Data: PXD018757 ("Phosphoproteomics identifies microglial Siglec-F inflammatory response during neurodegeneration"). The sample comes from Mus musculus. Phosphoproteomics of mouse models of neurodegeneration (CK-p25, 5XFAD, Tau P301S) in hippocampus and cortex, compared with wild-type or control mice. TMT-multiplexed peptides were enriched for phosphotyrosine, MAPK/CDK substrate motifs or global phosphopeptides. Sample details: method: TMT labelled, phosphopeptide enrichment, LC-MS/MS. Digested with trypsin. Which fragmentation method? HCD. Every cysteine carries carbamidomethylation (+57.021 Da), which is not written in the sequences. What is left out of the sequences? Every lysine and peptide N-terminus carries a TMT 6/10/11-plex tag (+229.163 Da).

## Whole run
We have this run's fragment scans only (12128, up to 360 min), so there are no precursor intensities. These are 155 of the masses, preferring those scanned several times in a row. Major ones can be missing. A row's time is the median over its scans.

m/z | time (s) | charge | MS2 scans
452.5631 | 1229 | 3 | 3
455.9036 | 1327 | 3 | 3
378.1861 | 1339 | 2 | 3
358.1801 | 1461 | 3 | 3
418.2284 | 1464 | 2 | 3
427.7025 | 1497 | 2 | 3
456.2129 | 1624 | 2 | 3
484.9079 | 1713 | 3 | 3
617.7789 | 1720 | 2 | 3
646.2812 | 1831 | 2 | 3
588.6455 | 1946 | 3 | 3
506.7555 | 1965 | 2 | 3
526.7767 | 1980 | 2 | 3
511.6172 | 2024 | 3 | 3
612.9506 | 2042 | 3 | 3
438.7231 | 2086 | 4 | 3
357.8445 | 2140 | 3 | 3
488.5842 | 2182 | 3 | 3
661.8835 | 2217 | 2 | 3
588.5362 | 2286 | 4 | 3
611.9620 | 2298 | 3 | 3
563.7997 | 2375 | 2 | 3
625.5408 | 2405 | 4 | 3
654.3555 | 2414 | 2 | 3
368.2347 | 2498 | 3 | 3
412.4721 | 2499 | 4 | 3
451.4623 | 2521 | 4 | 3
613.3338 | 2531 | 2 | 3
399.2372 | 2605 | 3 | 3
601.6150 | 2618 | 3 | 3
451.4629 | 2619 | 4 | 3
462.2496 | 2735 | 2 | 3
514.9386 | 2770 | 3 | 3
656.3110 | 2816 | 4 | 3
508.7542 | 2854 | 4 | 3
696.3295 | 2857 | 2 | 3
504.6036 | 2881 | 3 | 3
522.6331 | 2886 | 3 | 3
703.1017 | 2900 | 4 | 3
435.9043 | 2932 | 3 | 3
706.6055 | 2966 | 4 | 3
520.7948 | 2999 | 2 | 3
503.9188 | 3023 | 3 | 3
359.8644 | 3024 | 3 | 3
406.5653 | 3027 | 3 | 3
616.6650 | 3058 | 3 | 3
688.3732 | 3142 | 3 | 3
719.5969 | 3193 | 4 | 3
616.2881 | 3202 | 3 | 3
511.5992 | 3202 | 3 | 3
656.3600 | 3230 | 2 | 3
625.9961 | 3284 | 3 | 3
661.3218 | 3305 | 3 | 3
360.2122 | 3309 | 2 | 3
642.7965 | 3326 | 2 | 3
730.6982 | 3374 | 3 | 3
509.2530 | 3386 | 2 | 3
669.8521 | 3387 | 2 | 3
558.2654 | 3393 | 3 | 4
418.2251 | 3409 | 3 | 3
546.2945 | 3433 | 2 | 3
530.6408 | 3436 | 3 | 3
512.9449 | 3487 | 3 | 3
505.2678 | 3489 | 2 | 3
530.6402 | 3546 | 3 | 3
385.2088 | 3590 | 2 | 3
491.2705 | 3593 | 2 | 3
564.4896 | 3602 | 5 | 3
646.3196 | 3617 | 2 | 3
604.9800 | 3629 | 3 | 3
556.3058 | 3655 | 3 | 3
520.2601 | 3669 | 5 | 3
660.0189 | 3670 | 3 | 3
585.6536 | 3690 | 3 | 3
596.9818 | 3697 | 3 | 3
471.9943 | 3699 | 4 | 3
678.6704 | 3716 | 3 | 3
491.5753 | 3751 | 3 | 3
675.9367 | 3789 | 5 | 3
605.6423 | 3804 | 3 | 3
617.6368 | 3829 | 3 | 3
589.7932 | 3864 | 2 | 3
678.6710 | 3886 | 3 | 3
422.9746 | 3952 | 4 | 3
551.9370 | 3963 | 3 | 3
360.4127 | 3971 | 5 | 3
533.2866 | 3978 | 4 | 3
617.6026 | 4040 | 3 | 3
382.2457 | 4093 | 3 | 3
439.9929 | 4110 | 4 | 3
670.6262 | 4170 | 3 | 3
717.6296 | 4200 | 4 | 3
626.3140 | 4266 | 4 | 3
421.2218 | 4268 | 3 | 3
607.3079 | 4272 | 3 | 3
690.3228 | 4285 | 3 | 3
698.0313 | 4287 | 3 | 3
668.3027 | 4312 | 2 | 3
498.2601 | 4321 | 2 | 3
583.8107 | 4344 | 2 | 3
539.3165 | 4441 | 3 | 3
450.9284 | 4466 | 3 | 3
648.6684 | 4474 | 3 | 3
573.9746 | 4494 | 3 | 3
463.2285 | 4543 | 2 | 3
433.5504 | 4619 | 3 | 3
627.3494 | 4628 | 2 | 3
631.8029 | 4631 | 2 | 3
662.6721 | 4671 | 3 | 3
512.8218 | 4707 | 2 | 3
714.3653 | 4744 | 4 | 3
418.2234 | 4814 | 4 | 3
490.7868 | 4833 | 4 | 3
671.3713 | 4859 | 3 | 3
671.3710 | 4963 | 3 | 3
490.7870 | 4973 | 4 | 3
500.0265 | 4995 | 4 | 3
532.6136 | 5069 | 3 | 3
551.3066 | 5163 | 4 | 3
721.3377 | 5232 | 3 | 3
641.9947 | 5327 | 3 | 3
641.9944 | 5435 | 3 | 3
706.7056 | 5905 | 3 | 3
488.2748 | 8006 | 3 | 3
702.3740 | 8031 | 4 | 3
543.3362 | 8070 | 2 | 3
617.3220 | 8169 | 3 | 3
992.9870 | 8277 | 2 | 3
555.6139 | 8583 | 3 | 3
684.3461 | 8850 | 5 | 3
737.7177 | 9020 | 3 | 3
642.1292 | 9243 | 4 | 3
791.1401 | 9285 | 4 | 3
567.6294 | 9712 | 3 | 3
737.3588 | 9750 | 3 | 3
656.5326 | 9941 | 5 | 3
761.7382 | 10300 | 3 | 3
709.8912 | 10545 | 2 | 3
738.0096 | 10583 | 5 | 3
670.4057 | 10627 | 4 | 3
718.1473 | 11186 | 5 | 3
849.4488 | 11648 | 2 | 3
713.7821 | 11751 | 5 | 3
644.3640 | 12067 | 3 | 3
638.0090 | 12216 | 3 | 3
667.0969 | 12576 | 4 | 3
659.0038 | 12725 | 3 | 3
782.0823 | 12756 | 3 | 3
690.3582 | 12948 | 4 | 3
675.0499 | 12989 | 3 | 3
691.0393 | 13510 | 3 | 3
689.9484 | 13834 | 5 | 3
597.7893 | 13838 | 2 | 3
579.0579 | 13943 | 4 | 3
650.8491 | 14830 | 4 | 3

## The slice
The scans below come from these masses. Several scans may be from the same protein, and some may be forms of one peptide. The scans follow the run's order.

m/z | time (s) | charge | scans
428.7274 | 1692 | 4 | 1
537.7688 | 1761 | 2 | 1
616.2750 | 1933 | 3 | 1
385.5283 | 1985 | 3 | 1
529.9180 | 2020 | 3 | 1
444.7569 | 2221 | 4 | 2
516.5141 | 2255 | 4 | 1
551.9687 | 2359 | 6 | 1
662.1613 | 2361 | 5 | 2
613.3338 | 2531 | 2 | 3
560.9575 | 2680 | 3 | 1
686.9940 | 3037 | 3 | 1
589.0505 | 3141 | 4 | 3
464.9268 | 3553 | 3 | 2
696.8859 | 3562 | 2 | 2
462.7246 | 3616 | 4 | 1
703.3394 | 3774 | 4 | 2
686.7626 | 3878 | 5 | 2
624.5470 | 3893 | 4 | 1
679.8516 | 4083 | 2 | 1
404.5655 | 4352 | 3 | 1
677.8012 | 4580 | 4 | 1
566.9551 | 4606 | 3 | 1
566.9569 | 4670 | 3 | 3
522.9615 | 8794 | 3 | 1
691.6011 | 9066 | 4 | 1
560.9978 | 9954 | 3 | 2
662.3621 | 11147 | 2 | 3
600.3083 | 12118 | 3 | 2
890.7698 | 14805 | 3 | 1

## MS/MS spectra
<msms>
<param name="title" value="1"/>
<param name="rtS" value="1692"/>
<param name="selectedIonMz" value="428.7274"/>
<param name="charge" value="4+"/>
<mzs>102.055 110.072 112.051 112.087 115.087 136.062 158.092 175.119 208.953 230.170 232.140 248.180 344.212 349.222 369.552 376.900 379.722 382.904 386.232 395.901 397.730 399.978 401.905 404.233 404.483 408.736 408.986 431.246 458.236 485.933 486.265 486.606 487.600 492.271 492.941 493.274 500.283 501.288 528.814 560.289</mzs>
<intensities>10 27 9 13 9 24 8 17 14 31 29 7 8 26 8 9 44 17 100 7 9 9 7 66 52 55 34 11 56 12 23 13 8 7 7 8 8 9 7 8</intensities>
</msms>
Labelled peaks: {"Imm-E": 102.055, "Imm-R-NH3": 112.087, "y1-NH3": 158.092, "y1": 175.119, "cleaved tag": 230.170, "y2": 232.140, "b1": 344.212, "prec-H3PO4^4": 404.233, "prec-H3PO4^4 M+1": 404.483, "b2": 431.246, "y4": 458.236, "b5-NH3^2": 528.814, "b3": 560.289}
Peptide call: NSERKT[+79.9663]PEGR, confident, 98%

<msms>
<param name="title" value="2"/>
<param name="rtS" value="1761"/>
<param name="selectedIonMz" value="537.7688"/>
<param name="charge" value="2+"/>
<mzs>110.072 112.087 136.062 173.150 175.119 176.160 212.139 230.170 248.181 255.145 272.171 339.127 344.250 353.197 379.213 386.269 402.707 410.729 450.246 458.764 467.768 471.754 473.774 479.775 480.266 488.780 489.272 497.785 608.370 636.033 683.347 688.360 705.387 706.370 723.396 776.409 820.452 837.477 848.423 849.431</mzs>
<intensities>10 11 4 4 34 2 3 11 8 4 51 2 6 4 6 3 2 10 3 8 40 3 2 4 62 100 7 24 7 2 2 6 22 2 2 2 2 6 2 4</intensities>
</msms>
Labelled peaks: none
Peptide call: no confident match

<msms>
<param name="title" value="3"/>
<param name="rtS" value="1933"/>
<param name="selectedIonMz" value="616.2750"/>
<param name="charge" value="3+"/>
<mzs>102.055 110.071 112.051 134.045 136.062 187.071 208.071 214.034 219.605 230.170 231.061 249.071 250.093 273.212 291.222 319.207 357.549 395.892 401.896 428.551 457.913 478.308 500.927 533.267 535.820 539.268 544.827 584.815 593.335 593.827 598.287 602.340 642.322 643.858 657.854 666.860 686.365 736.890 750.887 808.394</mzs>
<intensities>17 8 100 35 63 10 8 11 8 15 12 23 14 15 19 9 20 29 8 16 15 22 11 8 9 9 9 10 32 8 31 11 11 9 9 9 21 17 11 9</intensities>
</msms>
Labelled peaks: {"Imm-E": 102.055, "y1": 134.045, "cleaved tag": 230.170, "y2-H2O": 231.061, "y2": 249.071, "b4-H3PO4^2": 478.308, "b5-H3PO4^2": 535.820, "b5^2": 584.815, "b6-H3PO4^2": 593.335, "b6^2": 642.322, "b7-H3PO4^2": 657.854, "b8-H3PO4^2": 686.365, "b9-H3PO4^2": 750.887, "b10-H3PO4^2": 808.394}
Peptide call: KRET[+79.9663]DDEGEDD, confident, 99%

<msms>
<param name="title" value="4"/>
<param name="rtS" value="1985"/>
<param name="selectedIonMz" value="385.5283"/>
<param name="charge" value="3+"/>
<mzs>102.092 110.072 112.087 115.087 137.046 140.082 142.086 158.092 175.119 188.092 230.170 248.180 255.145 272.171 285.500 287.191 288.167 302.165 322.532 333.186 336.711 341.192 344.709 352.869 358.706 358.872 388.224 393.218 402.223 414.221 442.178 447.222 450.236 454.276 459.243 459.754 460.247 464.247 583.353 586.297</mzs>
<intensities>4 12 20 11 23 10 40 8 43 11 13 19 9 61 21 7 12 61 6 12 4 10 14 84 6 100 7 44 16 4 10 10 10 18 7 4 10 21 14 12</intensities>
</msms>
Labelled peaks: {"Imm-R-NH3": 112.087, "y1-NH3": 158.092, "y1": 175.119, "cleaved tag": 230.170, "y2-NH3": 255.145, "y2": 272.171, "b1": 287.191, "b3^2": 302.165, "y3-H3PO4": 341.192, "prec-H3PO4^3": 352.869, "b4^2": 358.706, "b5-H3PO4^2": 393.218, "b2": 447.222, "y4-H3PO4": 454.276, "b3-NH3": 586.297}
Peptide call: GCRLS[+79.9663]PR, confident, 99%

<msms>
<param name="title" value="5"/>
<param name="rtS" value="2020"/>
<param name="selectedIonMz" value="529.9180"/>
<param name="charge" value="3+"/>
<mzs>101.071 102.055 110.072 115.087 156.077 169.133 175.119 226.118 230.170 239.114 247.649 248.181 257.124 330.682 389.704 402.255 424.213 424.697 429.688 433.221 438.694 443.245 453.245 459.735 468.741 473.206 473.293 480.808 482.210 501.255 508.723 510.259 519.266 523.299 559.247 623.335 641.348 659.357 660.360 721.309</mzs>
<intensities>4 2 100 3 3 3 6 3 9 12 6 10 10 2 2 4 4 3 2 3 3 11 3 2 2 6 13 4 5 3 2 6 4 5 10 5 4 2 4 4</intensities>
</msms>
Labelled peaks: {"y1-H2O": 102.055, "Imm-H": 110.072, "cleaved tag": 230.170, "y2-H2O": 239.114, "y2": 257.124, "b6-H3PO4^2": 389.704, "b6-H2O^2": 429.688, "b7-H3PO4^2": 433.221, "b6^2": 438.694, "b3-H3PO4": 443.245, "y4": 453.245, "b8-H3PO4^2": 468.741, "b7-H2O^2": 473.206, "b7^2": 482.210, "b8-H2O^2": 508.723, "b9-H3PO4^2": 519.266, "b9-H2O^2": 559.247, "b5-H3PO4": 641.348, "b5-H2O": 721.309}
Peptide call: GSS[+79.9663]PTHSATPVHT, tentative, 60%; or GS[+79.9663]SPTHSATPVHT, doubtful, 15%
These differ only in where the modification sits.

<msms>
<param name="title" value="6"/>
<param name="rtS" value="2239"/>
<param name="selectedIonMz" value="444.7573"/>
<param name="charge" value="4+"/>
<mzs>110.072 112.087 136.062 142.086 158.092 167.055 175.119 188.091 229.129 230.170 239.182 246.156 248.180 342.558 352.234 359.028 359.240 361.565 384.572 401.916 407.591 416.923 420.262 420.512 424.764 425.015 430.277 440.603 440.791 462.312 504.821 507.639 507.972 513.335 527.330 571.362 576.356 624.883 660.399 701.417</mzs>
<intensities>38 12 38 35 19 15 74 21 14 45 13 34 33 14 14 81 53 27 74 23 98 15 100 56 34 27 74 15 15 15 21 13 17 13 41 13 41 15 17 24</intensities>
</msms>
Labelled peaks: {"Imm-R-NH3": 112.087, "y1-NH3": 158.092, "y1": 175.119, "y2-NH3": 229.129, "cleaved tag": 230.170, "y2": 246.156, "b6^3": 342.558, "y3": 359.240, "b7^3": 361.565, "prec-H3PO4^4": 420.262, "prec-H3PO4^4 M+1": 420.512, "y4": 430.277, "b4-NH3^2": 440.791, "b6-NH3^2": 504.821, "b6^2": 513.335, "y5": 527.330, "b8-H3PO4^2": 576.356, "b9-H3PO4^2": 624.883, "b10-H3PO4^2": 660.399}
Peptide call: RKPGAGGS[+79.9663]PALAR, confident, 99%

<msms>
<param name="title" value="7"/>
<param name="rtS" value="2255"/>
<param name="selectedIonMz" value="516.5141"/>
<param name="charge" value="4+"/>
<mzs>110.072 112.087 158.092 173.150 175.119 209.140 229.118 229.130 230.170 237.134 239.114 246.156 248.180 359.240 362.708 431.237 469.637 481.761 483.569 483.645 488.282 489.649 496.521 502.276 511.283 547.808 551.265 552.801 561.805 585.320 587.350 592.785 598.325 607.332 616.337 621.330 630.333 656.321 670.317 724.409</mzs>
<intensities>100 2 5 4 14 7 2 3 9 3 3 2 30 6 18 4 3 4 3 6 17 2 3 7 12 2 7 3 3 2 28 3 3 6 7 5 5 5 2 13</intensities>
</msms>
Labelled peaks: {"Imm-H": 110.072, "Imm-R-NH3": 112.087, "y1-NH3": 158.092, "y1": 175.119, "int(HV-CO)": 209.140, "int(VE)": 229.118, "y2-NH3": 229.130, "cleaved tag": 230.170, "int(HV)": 237.134, "int(TH)": 239.114, "y2": 246.156, "y3": 359.240, "y6^2": 362.708, "y7^2": 431.237, "y8^2": 481.761, "y4": 488.282, "y5": 587.350, "y6": 724.409}
Peptide call: ARSTS[+79.9663]ATDTHHVELAR as its M+2 isotope, doubtful, 35%; or ARS[+79.9663]TSATDTHHVELAR as its M+2 isotope, doubtful, 25%; or ARSTSAT[+79.9663]DTHHVELAR as its M+2 isotope, doubtful, 20%; or ARST[+79.9663]SATDTHHVELAR as its M+2 isotope, doubtful, 15%
These differ only in where the modification sits.

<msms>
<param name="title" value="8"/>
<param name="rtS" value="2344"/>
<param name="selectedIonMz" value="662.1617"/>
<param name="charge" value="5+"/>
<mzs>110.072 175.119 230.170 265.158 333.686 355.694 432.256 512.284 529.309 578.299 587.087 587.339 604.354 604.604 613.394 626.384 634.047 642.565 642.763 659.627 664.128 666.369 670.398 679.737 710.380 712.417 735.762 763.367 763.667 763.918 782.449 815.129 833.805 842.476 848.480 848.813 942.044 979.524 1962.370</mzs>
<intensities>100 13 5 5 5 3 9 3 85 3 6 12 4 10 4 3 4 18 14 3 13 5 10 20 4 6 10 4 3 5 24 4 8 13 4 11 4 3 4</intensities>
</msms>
Labelled peaks: {"Imm-H": 110.072, "y1": 175.119, "cleaved tag": 230.170, "y5^2": 265.158, "y6^2": 333.686, "b5^2": 355.694, "y4": 432.256, "y5-NH3": 512.284, "y5": 529.309, "b8^2": 626.384, "b14^3": 634.047, "prec-H3PO4^5": 642.565, "prec-H3PO4^5 M+1": 642.763, "y6": 666.369, "b15^3": 679.737, "b5": 710.380, "b17^3": 735.762, "b14-NH3^2": 942.044, "y19-H3PO4^2": 979.524}
Peptide call: GHSAQIAKPIRPGQHPAAS[+79.9663]PTHPGTVR, leaning, 75%; or GHSAQIAKPIRPGQHPAASPT[+79.9663]HPGTVR, doubtful, 15%
These differ only in where the modification sits.

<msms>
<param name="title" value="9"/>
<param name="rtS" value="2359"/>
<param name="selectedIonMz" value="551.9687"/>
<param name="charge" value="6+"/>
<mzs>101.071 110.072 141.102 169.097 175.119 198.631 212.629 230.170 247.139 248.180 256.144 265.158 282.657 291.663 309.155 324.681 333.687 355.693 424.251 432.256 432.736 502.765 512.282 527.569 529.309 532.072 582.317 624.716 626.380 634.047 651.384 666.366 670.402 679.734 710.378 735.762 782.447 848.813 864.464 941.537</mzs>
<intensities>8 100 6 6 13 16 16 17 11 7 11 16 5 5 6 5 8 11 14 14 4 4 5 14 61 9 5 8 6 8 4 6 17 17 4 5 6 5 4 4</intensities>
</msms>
Labelled peaks: {"Imm-Q": 101.071, "Imm-H": 110.072, "int(PA-CO)": 141.102, "int(PA)": 169.097, "y1": 175.119, "b2^2": 212.629, "cleaved tag": 230.170, "b3-H2O^2": 247.139, "b3^2": 256.144, "y5^2": 265.158, "b4-H2O^2": 282.657, "b4^2": 291.663, "y6-H2O^2": 324.681, "y6^2": 333.687, "b5^2": 355.693, "b2": 424.251, "y4": 432.256, "y8^2": 432.736, "y10-H3PO4^2": 502.765, "y5-NH3": 512.282, "y5": 529.309, "b4": 582.317, "b8^2": 626.380, "b14^3": 634.047, "y6": 666.366, "b15^3": 679.734, "b5": 710.378, "b17^3": 735.762, "y8": 864.464}
Peptide call: GHSAQIAKPIRPGQHPAAS[+79.9663]PTHPGTVR, confident, 99%

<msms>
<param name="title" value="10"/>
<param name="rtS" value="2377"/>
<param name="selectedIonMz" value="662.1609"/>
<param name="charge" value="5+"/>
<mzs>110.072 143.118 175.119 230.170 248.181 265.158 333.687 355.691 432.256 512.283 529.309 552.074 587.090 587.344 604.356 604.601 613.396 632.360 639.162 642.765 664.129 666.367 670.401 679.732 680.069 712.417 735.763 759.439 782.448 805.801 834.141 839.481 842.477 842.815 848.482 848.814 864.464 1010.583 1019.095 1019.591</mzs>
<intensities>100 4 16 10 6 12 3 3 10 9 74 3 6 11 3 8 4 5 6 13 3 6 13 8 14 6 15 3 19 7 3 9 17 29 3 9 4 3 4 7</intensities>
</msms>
Same neutral mass as scan 9, at another charge and at about the same time. The peaks in common include scan 9's b17^3, y1, y4, y5, y5^2, y6, y6^2 and y8.
Labelled peaks: {"Imm-H": 110.072, "y1": 175.119, "cleaved tag": 230.170, "y5^2": 265.158, "y6^2": 333.687, "b5^2": 355.691, "y4": 432.256, "y5-NH3": 512.283, "y5": 529.309, "y6": 666.367, "b15^3": 679.732, "b15^3 M+1": 680.069, "b17^3": 735.763, "b18^3": 759.439, "y8": 864.464, "b15-NH3^2": 1010.583, "b15^2": 1019.095, "b15^2 M+1": 1019.591}
Peptide call: GHSAQIAKPIRPGQHPAAS[+79.9663]PTHPGTVR, fairly confident, 85%

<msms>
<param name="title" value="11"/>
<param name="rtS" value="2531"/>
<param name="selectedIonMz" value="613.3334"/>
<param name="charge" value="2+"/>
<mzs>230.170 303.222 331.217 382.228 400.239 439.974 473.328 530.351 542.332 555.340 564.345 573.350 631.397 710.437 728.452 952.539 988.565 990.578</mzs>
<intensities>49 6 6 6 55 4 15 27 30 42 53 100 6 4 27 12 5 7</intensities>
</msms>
Labelled peaks: {"cleaved tag": 230.170, "a1": 303.222, "b1": 331.217, "b2-H3PO4": 400.239, "y2": 473.328, "y3": 530.351, "prec-H3PO4^2": 564.345, "y4": 631.397, "y5-H2O": 710.437, "y5": 728.452}
Peptide call: TS[+79.9663]PTGPK, confident, 98%

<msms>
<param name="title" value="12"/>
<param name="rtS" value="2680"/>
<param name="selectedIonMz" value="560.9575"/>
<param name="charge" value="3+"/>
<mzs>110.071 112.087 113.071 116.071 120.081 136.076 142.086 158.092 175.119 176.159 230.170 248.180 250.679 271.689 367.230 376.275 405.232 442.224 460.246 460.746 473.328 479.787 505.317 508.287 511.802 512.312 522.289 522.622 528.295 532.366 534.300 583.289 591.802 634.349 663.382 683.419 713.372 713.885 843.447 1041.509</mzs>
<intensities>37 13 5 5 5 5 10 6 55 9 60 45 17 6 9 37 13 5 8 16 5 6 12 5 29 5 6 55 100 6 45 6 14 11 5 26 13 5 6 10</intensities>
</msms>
Labelled peaks: {"Imm-R-NH3": 112.087, "y1-NH3": 158.092, "y1": 175.119, "cleaved tag": 230.170, "b2^2": 271.689, "prec-H3PO4^3": 528.295, "b8-H3PO4^2": 591.802, "y6": 683.419, "y7": 843.447, "y9-H3PO4": 1041.509}
Peptide call: RRES[+79.9663]CPANILR, confident, 99%

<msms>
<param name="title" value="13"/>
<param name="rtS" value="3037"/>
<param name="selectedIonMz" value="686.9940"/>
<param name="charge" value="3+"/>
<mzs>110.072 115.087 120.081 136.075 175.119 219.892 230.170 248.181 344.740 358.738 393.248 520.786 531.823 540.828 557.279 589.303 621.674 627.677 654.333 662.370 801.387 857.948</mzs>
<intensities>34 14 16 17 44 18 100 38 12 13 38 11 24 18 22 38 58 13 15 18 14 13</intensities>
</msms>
Labelled peaks: {"y1": 175.119, "cleaved tag": 230.170, "b2^2": 358.738, "b3-H3PO4^2": 393.248, "y6": 589.303, "prec-H3PO4^3": 654.333, "y8": 801.387}
Peptide call: KES[+79.9663]PPT[+79.9663]PDQGAASR, fairly confident, 90%

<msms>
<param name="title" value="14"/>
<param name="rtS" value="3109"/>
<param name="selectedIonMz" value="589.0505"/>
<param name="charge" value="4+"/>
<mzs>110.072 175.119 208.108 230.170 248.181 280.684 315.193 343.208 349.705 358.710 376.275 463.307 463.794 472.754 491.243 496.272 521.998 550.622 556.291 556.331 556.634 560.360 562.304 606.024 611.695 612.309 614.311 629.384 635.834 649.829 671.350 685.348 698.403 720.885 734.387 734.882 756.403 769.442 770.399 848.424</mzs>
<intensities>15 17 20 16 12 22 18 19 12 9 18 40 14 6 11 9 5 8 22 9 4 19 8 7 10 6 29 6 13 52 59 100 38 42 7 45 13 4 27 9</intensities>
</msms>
Labelled peaks: {"cleaved tag": 230.170, "y3^2": 280.684, "y4-H3PO4^2": 315.193, "y5-H3PO4^2": 358.710, "y1": 376.275, "y2": 463.307, "b7^2": 472.754, "y3": 560.360, "b10^2": 614.311, "y4-H3PO4": 629.384, "b11^2": 649.829, "b12^2": 685.348, "b13^2": 734.882, "b14^2": 770.399, "b16-H3PO4^2": 848.424}
Peptide call: GEATAERPGEAAVASS[+79.9663]PSK, confident, 98%

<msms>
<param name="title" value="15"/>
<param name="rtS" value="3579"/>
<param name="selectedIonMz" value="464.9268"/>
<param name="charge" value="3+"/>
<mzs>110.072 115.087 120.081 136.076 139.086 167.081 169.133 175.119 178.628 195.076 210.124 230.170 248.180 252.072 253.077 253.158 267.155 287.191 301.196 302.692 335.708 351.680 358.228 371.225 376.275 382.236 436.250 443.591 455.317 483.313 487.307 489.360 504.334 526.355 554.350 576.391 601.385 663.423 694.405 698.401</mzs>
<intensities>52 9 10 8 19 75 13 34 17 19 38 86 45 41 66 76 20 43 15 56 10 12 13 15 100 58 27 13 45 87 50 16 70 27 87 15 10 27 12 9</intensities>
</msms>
Labelled peaks: {"cleaved tag": 230.170, "b1": 287.191, "y3^2": 301.196, "y4-H3PO4^2": 335.708, "y5-H3PO4^2": 371.225, "y1": 376.275, "a3": 455.317, "b3": 483.313, "y2-NH3": 487.307, "y2": 504.334, "a4": 526.355, "b4": 554.350, "y3": 601.385, "b6-H3PO4": 694.405}
Peptide call: GPVAAS[+79.9663]PQK, confident, 99%

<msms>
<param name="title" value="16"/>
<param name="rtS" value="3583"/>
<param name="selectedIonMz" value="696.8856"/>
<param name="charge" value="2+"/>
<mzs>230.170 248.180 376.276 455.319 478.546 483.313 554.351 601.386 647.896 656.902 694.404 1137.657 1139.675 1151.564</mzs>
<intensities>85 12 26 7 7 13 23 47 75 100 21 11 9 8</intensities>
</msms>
The same neutral mass as scan 15, at another charge and at about the same time. Recurring here: that scan's b3, b4, y1 and y3.
Labelled peaks: {"cleaved tag": 230.170, "y1": 376.276, "a3": 455.319, "b3": 483.313, "b4": 554.351, "y3": 601.386, "prec-H3PO4^2": 647.896, "b6-H3PO4": 694.404}
Peptide call: GPVAAS[+79.9663]PQK, confident, 99%

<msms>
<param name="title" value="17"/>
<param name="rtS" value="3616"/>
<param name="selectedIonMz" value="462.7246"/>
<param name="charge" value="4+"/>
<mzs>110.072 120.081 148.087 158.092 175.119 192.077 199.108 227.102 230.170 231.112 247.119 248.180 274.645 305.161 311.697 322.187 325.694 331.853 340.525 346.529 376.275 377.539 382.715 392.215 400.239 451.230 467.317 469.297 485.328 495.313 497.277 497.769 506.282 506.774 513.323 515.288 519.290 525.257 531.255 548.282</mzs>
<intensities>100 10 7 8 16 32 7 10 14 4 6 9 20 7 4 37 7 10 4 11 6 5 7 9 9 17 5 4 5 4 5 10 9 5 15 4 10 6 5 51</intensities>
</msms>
Labelled peaks: none
Peptide call: unknown

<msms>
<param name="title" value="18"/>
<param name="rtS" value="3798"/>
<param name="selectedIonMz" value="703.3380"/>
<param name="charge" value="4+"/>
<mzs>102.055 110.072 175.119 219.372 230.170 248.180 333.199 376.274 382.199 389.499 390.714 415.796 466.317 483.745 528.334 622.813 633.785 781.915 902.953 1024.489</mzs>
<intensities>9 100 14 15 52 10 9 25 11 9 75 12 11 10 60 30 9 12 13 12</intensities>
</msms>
Labelled peaks: {"Imm-E": 102.055, "Imm-H": 110.072, "cleaved tag": 230.170, "b4^2": 333.199, "y1": 376.274, "b5-NH3^2": 382.199, "b5^2": 390.714, "y3^2": 415.796, "y4^2": 466.317, "b7^2": 483.745, "b3": 528.334, "y9^2": 781.915, "y14-H3PO4^2": 1024.489}
Peptide call: LANHDEGS[+79.9663]DDEEEETPKK, leaning, 75%; or LANHDEGSDDEEEET[+79.9663]PKK, doubtful, 10%
These differ only in where the modification sits.

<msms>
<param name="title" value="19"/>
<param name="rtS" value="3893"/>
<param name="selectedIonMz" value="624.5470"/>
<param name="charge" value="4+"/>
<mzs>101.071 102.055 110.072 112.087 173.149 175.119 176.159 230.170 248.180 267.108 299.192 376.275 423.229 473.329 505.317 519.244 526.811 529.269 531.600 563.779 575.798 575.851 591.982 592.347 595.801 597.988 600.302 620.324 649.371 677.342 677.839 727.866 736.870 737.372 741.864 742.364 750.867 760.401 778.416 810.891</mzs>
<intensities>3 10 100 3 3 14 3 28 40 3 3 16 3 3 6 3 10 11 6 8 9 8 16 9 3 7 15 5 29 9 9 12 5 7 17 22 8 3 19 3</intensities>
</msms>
Labelled peaks: {"Imm-E": 102.055, "Imm-H": 110.072, "Imm-R-NH3": 112.087, "cleaved tag": 230.170, "int(EH)": 267.108, "y1": 376.275, "b5^2": 423.229, "y2": 505.317, "b2": 519.244, "b7^2": 529.269, "b8-H3PO4^2": 563.779, "y3": 592.347, "b9-H3PO4^2": 620.324, "y4": 649.371, "b10-H3PO4^2": 677.342, "b10-H3PO4^2 M+1": 677.839, "b11-H3PO4^2": 741.864, "b11-H3PO4^2 M+1": 742.364, "y5-H2O": 760.401, "y5": 778.416}
Peptide call: ECLGRPDS[+79.9663]LNEHEGSEK, confident, 99%

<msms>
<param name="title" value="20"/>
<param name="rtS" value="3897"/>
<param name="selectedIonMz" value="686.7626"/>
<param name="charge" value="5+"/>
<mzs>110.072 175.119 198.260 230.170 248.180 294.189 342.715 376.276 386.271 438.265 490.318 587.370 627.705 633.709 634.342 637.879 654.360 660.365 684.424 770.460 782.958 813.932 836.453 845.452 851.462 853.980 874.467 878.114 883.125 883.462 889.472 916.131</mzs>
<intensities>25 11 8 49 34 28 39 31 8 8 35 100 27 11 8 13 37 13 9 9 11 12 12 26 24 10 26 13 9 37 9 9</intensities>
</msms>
Labelled peaks: {"cleaved tag": 230.170, "y3^2": 294.189, "y4^2": 342.715, "y1": 376.276, "b1": 386.271, "y2": 490.318, "y3": 587.370, "y4": 684.424}
Peptide call: RPNKQEESES[+79.9663]PVDRPLTENPPNK as its M+1 isotope, doubtful, 30%; or RPNKQEES[+79.9663]ESPVDRPLTENPPNK as its M+1 isotope, doubtful, 10%; or RPN[+0.9840]KQEES[+79.9663]ESPVDRPLTENPPNK, doubtful, 10%

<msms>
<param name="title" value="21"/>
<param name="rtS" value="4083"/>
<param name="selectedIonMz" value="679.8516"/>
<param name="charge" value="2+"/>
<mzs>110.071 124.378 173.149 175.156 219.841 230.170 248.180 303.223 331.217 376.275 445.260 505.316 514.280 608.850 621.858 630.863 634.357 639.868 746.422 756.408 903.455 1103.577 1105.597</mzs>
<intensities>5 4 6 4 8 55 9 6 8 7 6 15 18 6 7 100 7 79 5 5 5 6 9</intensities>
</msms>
Labelled peaks: {"cleaved tag": 230.170, "a1": 303.223, "b1": 331.217, "y1": 376.275, "b2": 445.260, "y2": 505.316, "b3-H3PO4": 514.280, "prec-H3PO4^2": 630.863, "y3": 634.357, "b5-H3PO4": 756.408}
Peptide call: TNS[+79.9663]LEEK, confident, 99%

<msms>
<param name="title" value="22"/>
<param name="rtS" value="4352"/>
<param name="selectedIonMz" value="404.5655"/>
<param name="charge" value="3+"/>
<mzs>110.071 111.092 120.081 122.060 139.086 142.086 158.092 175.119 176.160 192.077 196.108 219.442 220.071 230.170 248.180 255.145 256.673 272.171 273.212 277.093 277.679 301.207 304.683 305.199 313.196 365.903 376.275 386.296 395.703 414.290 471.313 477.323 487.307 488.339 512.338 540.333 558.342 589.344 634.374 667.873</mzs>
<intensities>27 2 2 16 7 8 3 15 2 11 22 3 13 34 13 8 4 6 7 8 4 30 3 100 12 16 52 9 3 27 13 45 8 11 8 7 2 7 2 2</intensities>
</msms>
Labelled peaks: {"cleaved tag": 230.170, "a1": 273.212, "b1": 301.207, "y1": 376.275, "a2": 386.296, "b2": 414.290, "b3": 471.313, "y2": 477.323, "b4-H3PO4": 540.333}
Peptide call: ALGS[+79.9663]PTK, fairly confident, 90%; or ALGSPT[+79.9663]K, doubtful, 5%
These differ only in where the modification sits.

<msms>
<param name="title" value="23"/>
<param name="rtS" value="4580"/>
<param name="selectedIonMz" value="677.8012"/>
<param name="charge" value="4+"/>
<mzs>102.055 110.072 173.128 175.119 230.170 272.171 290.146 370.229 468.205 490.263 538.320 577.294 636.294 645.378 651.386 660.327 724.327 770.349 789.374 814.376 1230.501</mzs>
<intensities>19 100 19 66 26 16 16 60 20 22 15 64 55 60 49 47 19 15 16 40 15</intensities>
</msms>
Labelled peaks: {"Imm-E": 102.055, "Imm-H": 110.072, "y1": 175.119, "cleaved tag": 230.170, "y2": 290.146, "b2-H3PO4": 370.229, "b2": 468.205, "y4": 490.263, "b4-H3PO4": 538.320, "y5": 577.294, "b4": 636.294, "y6-CH4SO": 660.327, "y6": 724.327, "y7-CH4SO": 789.374}
Peptide call: AS[+79.9663]PALGSGHHDGSGDSLEM[+15.9949]SSLDR, fairly confident, 90%

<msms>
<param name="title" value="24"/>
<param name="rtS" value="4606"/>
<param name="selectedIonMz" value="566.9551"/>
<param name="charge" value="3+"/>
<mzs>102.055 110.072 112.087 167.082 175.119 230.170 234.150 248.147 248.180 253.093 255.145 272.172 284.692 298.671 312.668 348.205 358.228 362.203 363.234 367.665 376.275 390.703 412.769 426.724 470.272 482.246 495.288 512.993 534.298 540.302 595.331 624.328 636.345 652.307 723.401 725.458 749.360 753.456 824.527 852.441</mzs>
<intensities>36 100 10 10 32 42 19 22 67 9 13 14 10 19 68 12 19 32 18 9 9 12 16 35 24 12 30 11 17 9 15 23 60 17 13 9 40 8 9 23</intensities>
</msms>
Labelled peaks: {"Imm-E": 102.055, "Imm-H": 110.072, "Imm-R-NH3": 112.087, "y1": 175.119, "cleaved tag": 230.170, "b2^2": 248.147, "y2-NH3": 255.145, "y2": 272.172, "b3^2": 312.668, "b1": 358.228, "b4^2": 362.203, "y6^2": 367.665, "b5^2": 426.724, "y4": 470.272, "b2": 495.288, "prec-H3PO4^3": 534.298, "b3": 624.328, "y6-H3PO4": 636.345, "b4": 723.401, "b5": 852.441}
Peptide call: QHEVEIPS[+79.9663]PTPR, confident, 98%

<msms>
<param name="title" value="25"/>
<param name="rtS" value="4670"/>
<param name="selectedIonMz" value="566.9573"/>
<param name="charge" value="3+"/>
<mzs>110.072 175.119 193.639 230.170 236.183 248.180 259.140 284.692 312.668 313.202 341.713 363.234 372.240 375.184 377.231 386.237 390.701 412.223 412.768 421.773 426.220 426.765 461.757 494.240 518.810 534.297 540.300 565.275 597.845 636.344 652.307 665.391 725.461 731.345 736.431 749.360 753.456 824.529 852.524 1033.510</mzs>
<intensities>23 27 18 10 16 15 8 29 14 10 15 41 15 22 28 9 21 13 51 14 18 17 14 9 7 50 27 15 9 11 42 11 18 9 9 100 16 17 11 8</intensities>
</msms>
Labelled peaks: {"y1": 175.119, "b1^2": 193.639, "cleaved tag": 230.170, "y2-NH3": 259.140, "b3-H3PO4^2": 284.692, "b4-H3PO4^2": 313.202, "b5-H3PO4^2": 341.713, "y7^2": 375.184, "b6-H3PO4^2": 377.231, "b5^2": 390.701, "b6^2": 426.220, "b7-H3PO4^2": 426.765, "y4": 494.240, "b9-H3PO4^2": 518.810, "prec-H3PO4^3": 534.297, "y5": 565.275, "b11-H3PO4^2": 597.845, "y6": 652.307, "y7-H2O": 731.345, "y7": 749.360, "b6-H3PO4": 753.456, "b7-H3PO4": 852.524, "y11": 1033.510}
Peptide call: RLS[+79.9663]GGAVPSASMTR, confident, 99%

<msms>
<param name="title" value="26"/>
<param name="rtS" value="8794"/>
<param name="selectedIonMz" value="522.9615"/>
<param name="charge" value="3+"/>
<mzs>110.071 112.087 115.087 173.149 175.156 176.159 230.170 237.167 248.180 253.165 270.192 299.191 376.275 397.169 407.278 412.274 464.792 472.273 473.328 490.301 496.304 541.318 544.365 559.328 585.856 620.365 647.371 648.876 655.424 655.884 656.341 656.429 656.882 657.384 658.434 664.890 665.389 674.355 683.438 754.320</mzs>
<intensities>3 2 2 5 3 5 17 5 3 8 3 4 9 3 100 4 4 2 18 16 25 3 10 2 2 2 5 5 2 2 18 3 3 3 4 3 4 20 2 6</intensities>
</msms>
Labelled peaks: {"Imm-R-NH3": 112.087, "cleaved tag": 230.170, "y2^2": 237.167, "int(LR)": 270.192, "y1": 376.275, "b1": 397.169, "y5^2": 407.278, "b2-H3PO4": 412.274, "y6^2": 464.792, "y2": 473.328, "prec-H3PO4^3": 490.301, "b3-H3PO4": 541.318, "y3": 544.365, "y8^2": 585.856, "b4-H3PO4": 656.341, "y4-NH3": 683.438, "b4": 754.320}
Peptide call: S[+79.9663]LEDLRAPK, confident, 99%

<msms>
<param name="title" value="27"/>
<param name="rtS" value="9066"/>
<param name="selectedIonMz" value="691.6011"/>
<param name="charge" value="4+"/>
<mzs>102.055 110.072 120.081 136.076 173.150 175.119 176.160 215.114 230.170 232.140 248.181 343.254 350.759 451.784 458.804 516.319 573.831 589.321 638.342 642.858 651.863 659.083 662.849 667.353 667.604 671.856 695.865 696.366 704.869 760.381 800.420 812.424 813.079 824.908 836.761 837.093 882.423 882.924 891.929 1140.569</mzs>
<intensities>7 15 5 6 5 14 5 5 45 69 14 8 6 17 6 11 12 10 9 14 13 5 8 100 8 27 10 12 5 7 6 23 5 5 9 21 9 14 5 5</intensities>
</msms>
Labelled peaks: {"Imm-E": 102.055, "Imm-F": 120.081, "y1": 175.119, "y2-NH3": 215.114, "cleaved tag": 230.170, "y2": 232.140, "b1": 343.254, "b2^2": 350.759, "y6^2": 451.784, "b4-H3PO4^2": 458.804, "b5-H3PO4^2": 516.319, "y9^2": 638.342, "y11^2": 760.381, "b10-H3PO4^2": 824.908, "b11-H3PO4^2": 882.423, "b11-H3PO4^2 M+1": 882.924}
Peptide call: LKFS[+79.9663]DDEDEEDVVKDGR, confident, 99%

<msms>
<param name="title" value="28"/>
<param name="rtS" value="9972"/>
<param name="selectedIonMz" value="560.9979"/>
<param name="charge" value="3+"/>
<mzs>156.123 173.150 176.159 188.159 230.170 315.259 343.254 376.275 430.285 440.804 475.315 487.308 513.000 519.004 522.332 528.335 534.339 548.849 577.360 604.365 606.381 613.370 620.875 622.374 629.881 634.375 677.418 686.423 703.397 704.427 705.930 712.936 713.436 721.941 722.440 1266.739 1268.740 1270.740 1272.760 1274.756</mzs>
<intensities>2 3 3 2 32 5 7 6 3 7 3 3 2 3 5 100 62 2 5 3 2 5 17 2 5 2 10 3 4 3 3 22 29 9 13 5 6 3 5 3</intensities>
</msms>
Labelled peaks: {"cleaved tag": 230.170, "a1": 315.259, "b1": 343.254, "y1": 376.275, "b2": 430.285, "y3^2": 440.804, "y4-H3PO4^2": 475.315, "b3": 487.308, "prec-H3PO4^3": 528.335, "y5-H3PO4^2": 548.849, "y6-H3PO4^2": 577.360, "b7-H3PO4^2": 604.365, "a4": 606.381, "y7-H3PO4^2": 620.875, "b4": 634.375, "b5-H3PO4": 703.397}
Peptide call: LSGFS[+79.9663]FKK, fairly confident, 95%

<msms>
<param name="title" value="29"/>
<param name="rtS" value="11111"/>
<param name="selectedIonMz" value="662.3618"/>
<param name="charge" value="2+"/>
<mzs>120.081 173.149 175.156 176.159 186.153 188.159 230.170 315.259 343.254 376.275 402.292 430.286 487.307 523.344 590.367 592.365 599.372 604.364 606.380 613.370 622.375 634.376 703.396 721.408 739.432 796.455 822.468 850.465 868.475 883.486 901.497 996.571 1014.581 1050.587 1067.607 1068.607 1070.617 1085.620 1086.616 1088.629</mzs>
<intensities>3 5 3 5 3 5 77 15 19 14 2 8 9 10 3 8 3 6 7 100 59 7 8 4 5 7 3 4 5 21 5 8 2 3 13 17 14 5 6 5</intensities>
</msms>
Compared with scan 28, the neutral mass is about 357.26 Da lighter. Shared peaks include scan 28's b1, b2, b3, b4 and y1.
Labelled peaks: {"Imm-F": 120.081, "cleaved tag": 230.170, "a1": 315.259, "b1": 343.254, "y1": 376.275, "a2": 402.292, "b2": 430.286, "b3": 487.307, "y2": 523.344, "y3-H3PO4": 592.365, "a4": 606.380, "prec-H3PO4^2": 613.370, "b4": 634.376, "b5-H3PO4": 703.396, "y4-H3PO4": 739.432, "y5-H3PO4": 796.455, "b6-H3PO4": 850.465, "y6-H3PO4": 883.486}
Peptide call: LSGFS[+79.9663]FK, confident, 99%

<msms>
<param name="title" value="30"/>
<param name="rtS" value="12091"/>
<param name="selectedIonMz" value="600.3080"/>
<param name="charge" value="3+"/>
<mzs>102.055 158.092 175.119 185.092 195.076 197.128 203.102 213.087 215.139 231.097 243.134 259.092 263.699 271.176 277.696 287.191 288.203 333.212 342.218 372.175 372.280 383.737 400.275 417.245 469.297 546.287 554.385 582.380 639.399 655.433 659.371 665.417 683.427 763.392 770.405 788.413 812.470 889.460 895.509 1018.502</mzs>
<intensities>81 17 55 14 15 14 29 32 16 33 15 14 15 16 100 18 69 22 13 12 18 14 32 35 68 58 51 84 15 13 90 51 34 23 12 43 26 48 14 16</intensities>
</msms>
Labelled peaks: {"Imm-E": 102.055, "y1-NH3": 158.092, "y1": 175.119, "int(LT-H2O)": 197.128, "int(TE-CO)": 203.102, "int(TE-H2O)": 213.087, "int(LT)": 215.139, "int(TE)": 231.097, "int(EL)": 243.134, "int(EE)": 259.092, "y2-NH3": 271.176, "b1": 287.191, "y2": 288.203, "int(ELE)": 372.175, "a2": 372.280, "b2": 400.275, "y3": 417.245, "b3-H3PO4": 469.297, "y4": 546.287, "b4-H3PO4": 582.380, "y5": 659.371, "b5-H3PO4": 683.427, "b5-H2O": 763.392, "y6-H2O": 770.405, "y6": 788.413, "b6-H3PO4": 812.470, "y7": 889.460, "y8": 1018.502}
Peptide call: GLS[+79.9663]LTETELEELR, confident, 99%

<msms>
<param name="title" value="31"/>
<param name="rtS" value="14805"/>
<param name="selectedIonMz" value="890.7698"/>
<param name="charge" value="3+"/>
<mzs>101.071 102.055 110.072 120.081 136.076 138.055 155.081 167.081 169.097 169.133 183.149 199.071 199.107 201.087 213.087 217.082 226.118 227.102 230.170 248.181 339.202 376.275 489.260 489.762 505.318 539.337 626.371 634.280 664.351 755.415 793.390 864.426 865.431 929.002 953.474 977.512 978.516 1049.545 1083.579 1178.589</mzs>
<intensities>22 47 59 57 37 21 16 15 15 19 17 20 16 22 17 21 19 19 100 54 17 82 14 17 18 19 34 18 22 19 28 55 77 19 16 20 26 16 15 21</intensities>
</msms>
Labelled peaks: {"Imm-E": 102.055, "Imm-F": 120.081, "Imm-Y": 136.076, "cleaved tag": 230.170, "y1": 376.275, "y2": 539.337, "y3": 626.371, "b4": 664.351, "y4": 755.415, "b5": 793.390, "b6": 864.426, "y6-H3PO4": 953.474, "b7": 977.512}
Peptide call: TAFDEAIAELDTLS[+79.9663]EESYK, fairly confident, 95%

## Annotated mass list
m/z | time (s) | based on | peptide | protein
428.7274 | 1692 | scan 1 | NSERKT[+79.9663]PEGR | Tomm70
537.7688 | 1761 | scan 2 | unlabelled | -
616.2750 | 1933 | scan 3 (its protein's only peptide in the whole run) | KRET[+79.9663]DDEGEDD | Anp32b (rests on one peptide)
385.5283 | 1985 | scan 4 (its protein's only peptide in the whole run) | GCRLS[+79.9663]PR | Ctps1 (rests on one peptide)
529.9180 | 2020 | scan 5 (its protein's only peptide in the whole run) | GSS[+79.9663]PTHSATPVHT (uncertain) | Mtmr1, if the peptide is right (rests on one peptide)
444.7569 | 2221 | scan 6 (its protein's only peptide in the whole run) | RKPGAGGS[+79.9663]PALAR | Map7d1 (rests on one peptide)
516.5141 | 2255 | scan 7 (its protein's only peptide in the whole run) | ARSTS[+79.9663]ATDTHHVELAR as its M+2 isotope (site uncertain) | Bckdk (rests on one peptide)
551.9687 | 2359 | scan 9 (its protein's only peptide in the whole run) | GHSAQIAKPIRPGQHPAAS[+79.9663]PTHPGTVR | Kif5b (rests on one peptide)
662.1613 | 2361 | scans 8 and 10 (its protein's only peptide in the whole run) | GHSAQIAKPIRPGQHPAAS[+79.9663]PTHPGTVR | Kif5b (rests on one peptide)
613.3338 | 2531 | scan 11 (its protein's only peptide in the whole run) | TS[+79.9663]PTGPK | Mapre3 (rests on one peptide)
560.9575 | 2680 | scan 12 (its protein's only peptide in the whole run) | RRES[+79.9663]CPANILR | Fmn1 (rests on one peptide)
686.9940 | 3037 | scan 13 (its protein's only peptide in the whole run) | KES[+79.9663]PPT[+79.9663]PDQGAASR | Pak5 (rests on one peptide)
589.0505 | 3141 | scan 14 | GEATAERPGEAAVASS[+79.9663]PSK | Marcks
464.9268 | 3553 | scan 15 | GPVAAS[+79.9663]PQK | Akap5
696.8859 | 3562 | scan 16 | GPVAAS[+79.9663]PQK | Akap5
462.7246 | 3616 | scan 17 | unlabelled | -
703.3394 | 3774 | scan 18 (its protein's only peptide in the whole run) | LANHDEGS[+79.9663]DDEEEETPKK (site uncertain) | Cc2d1a (rests on one peptide)
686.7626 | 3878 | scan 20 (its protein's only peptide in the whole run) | RPNKQEESES[+79.9663]PVDRPLTENPPNK as its M+1 isotope (only a guess) | Srpk1, if the peptide is right (rests on one peptide)
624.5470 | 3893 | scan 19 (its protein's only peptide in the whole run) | ECLGRPDS[+79.9663]LNEHEGSEK | Rb1cc1 (rests on one peptide)
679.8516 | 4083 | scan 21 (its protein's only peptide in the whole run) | TNS[+79.9663]LEEK | Gad1 (rests on one peptide)
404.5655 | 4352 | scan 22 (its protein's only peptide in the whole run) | ALGS[+79.9663]PTK (site uncertain) | Nans (rests on one peptide)
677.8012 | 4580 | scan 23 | AS[+79.9663]PALGSGHHDGSGDSLEM[+15.9949]SSLDR | Tomm70
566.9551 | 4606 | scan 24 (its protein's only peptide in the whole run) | QHEVEIPS[+79.9663]PTPR | Pde4a (rests on one peptide)
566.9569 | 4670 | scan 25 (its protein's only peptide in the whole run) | RLS[+79.9663]GGAVPSASMTR | Ndrg4 (rests on one peptide)
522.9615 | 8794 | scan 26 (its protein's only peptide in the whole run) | S[+79.9663]LEDLRAPK | Dennd1a (rests on one peptide)
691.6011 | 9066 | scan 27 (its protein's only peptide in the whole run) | LKFS[+79.9663]DDEDEEDVVKDGR | Prrc2b (rests on one peptide)
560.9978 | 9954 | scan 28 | LSGFS[+79.9663]FKK | Marcks
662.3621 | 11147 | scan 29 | LSGFS[+79.9663]FK | Marcks
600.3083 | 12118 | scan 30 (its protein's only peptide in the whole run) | GLS[+79.9663]LTETELEELR | Ccdc136 (rests on one peptide)
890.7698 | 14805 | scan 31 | TAFDEAIAELDTLS[+79.9663]EESYK | Ywhaz

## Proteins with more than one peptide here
- Scans 1 and 23: 2 peptides of Mitochondrial import receptor subunit TOM70 (Tomm70, Q9CZW5). These scans cover residues 83-116 of its 611 residues.
- Scans 14, 28 and 29: 3 peptides of Myristoylated alanine-rich C-kinase substrate (Marcks, P26645). These scans cover residues 12-30 and 159-166 of its 309 residues.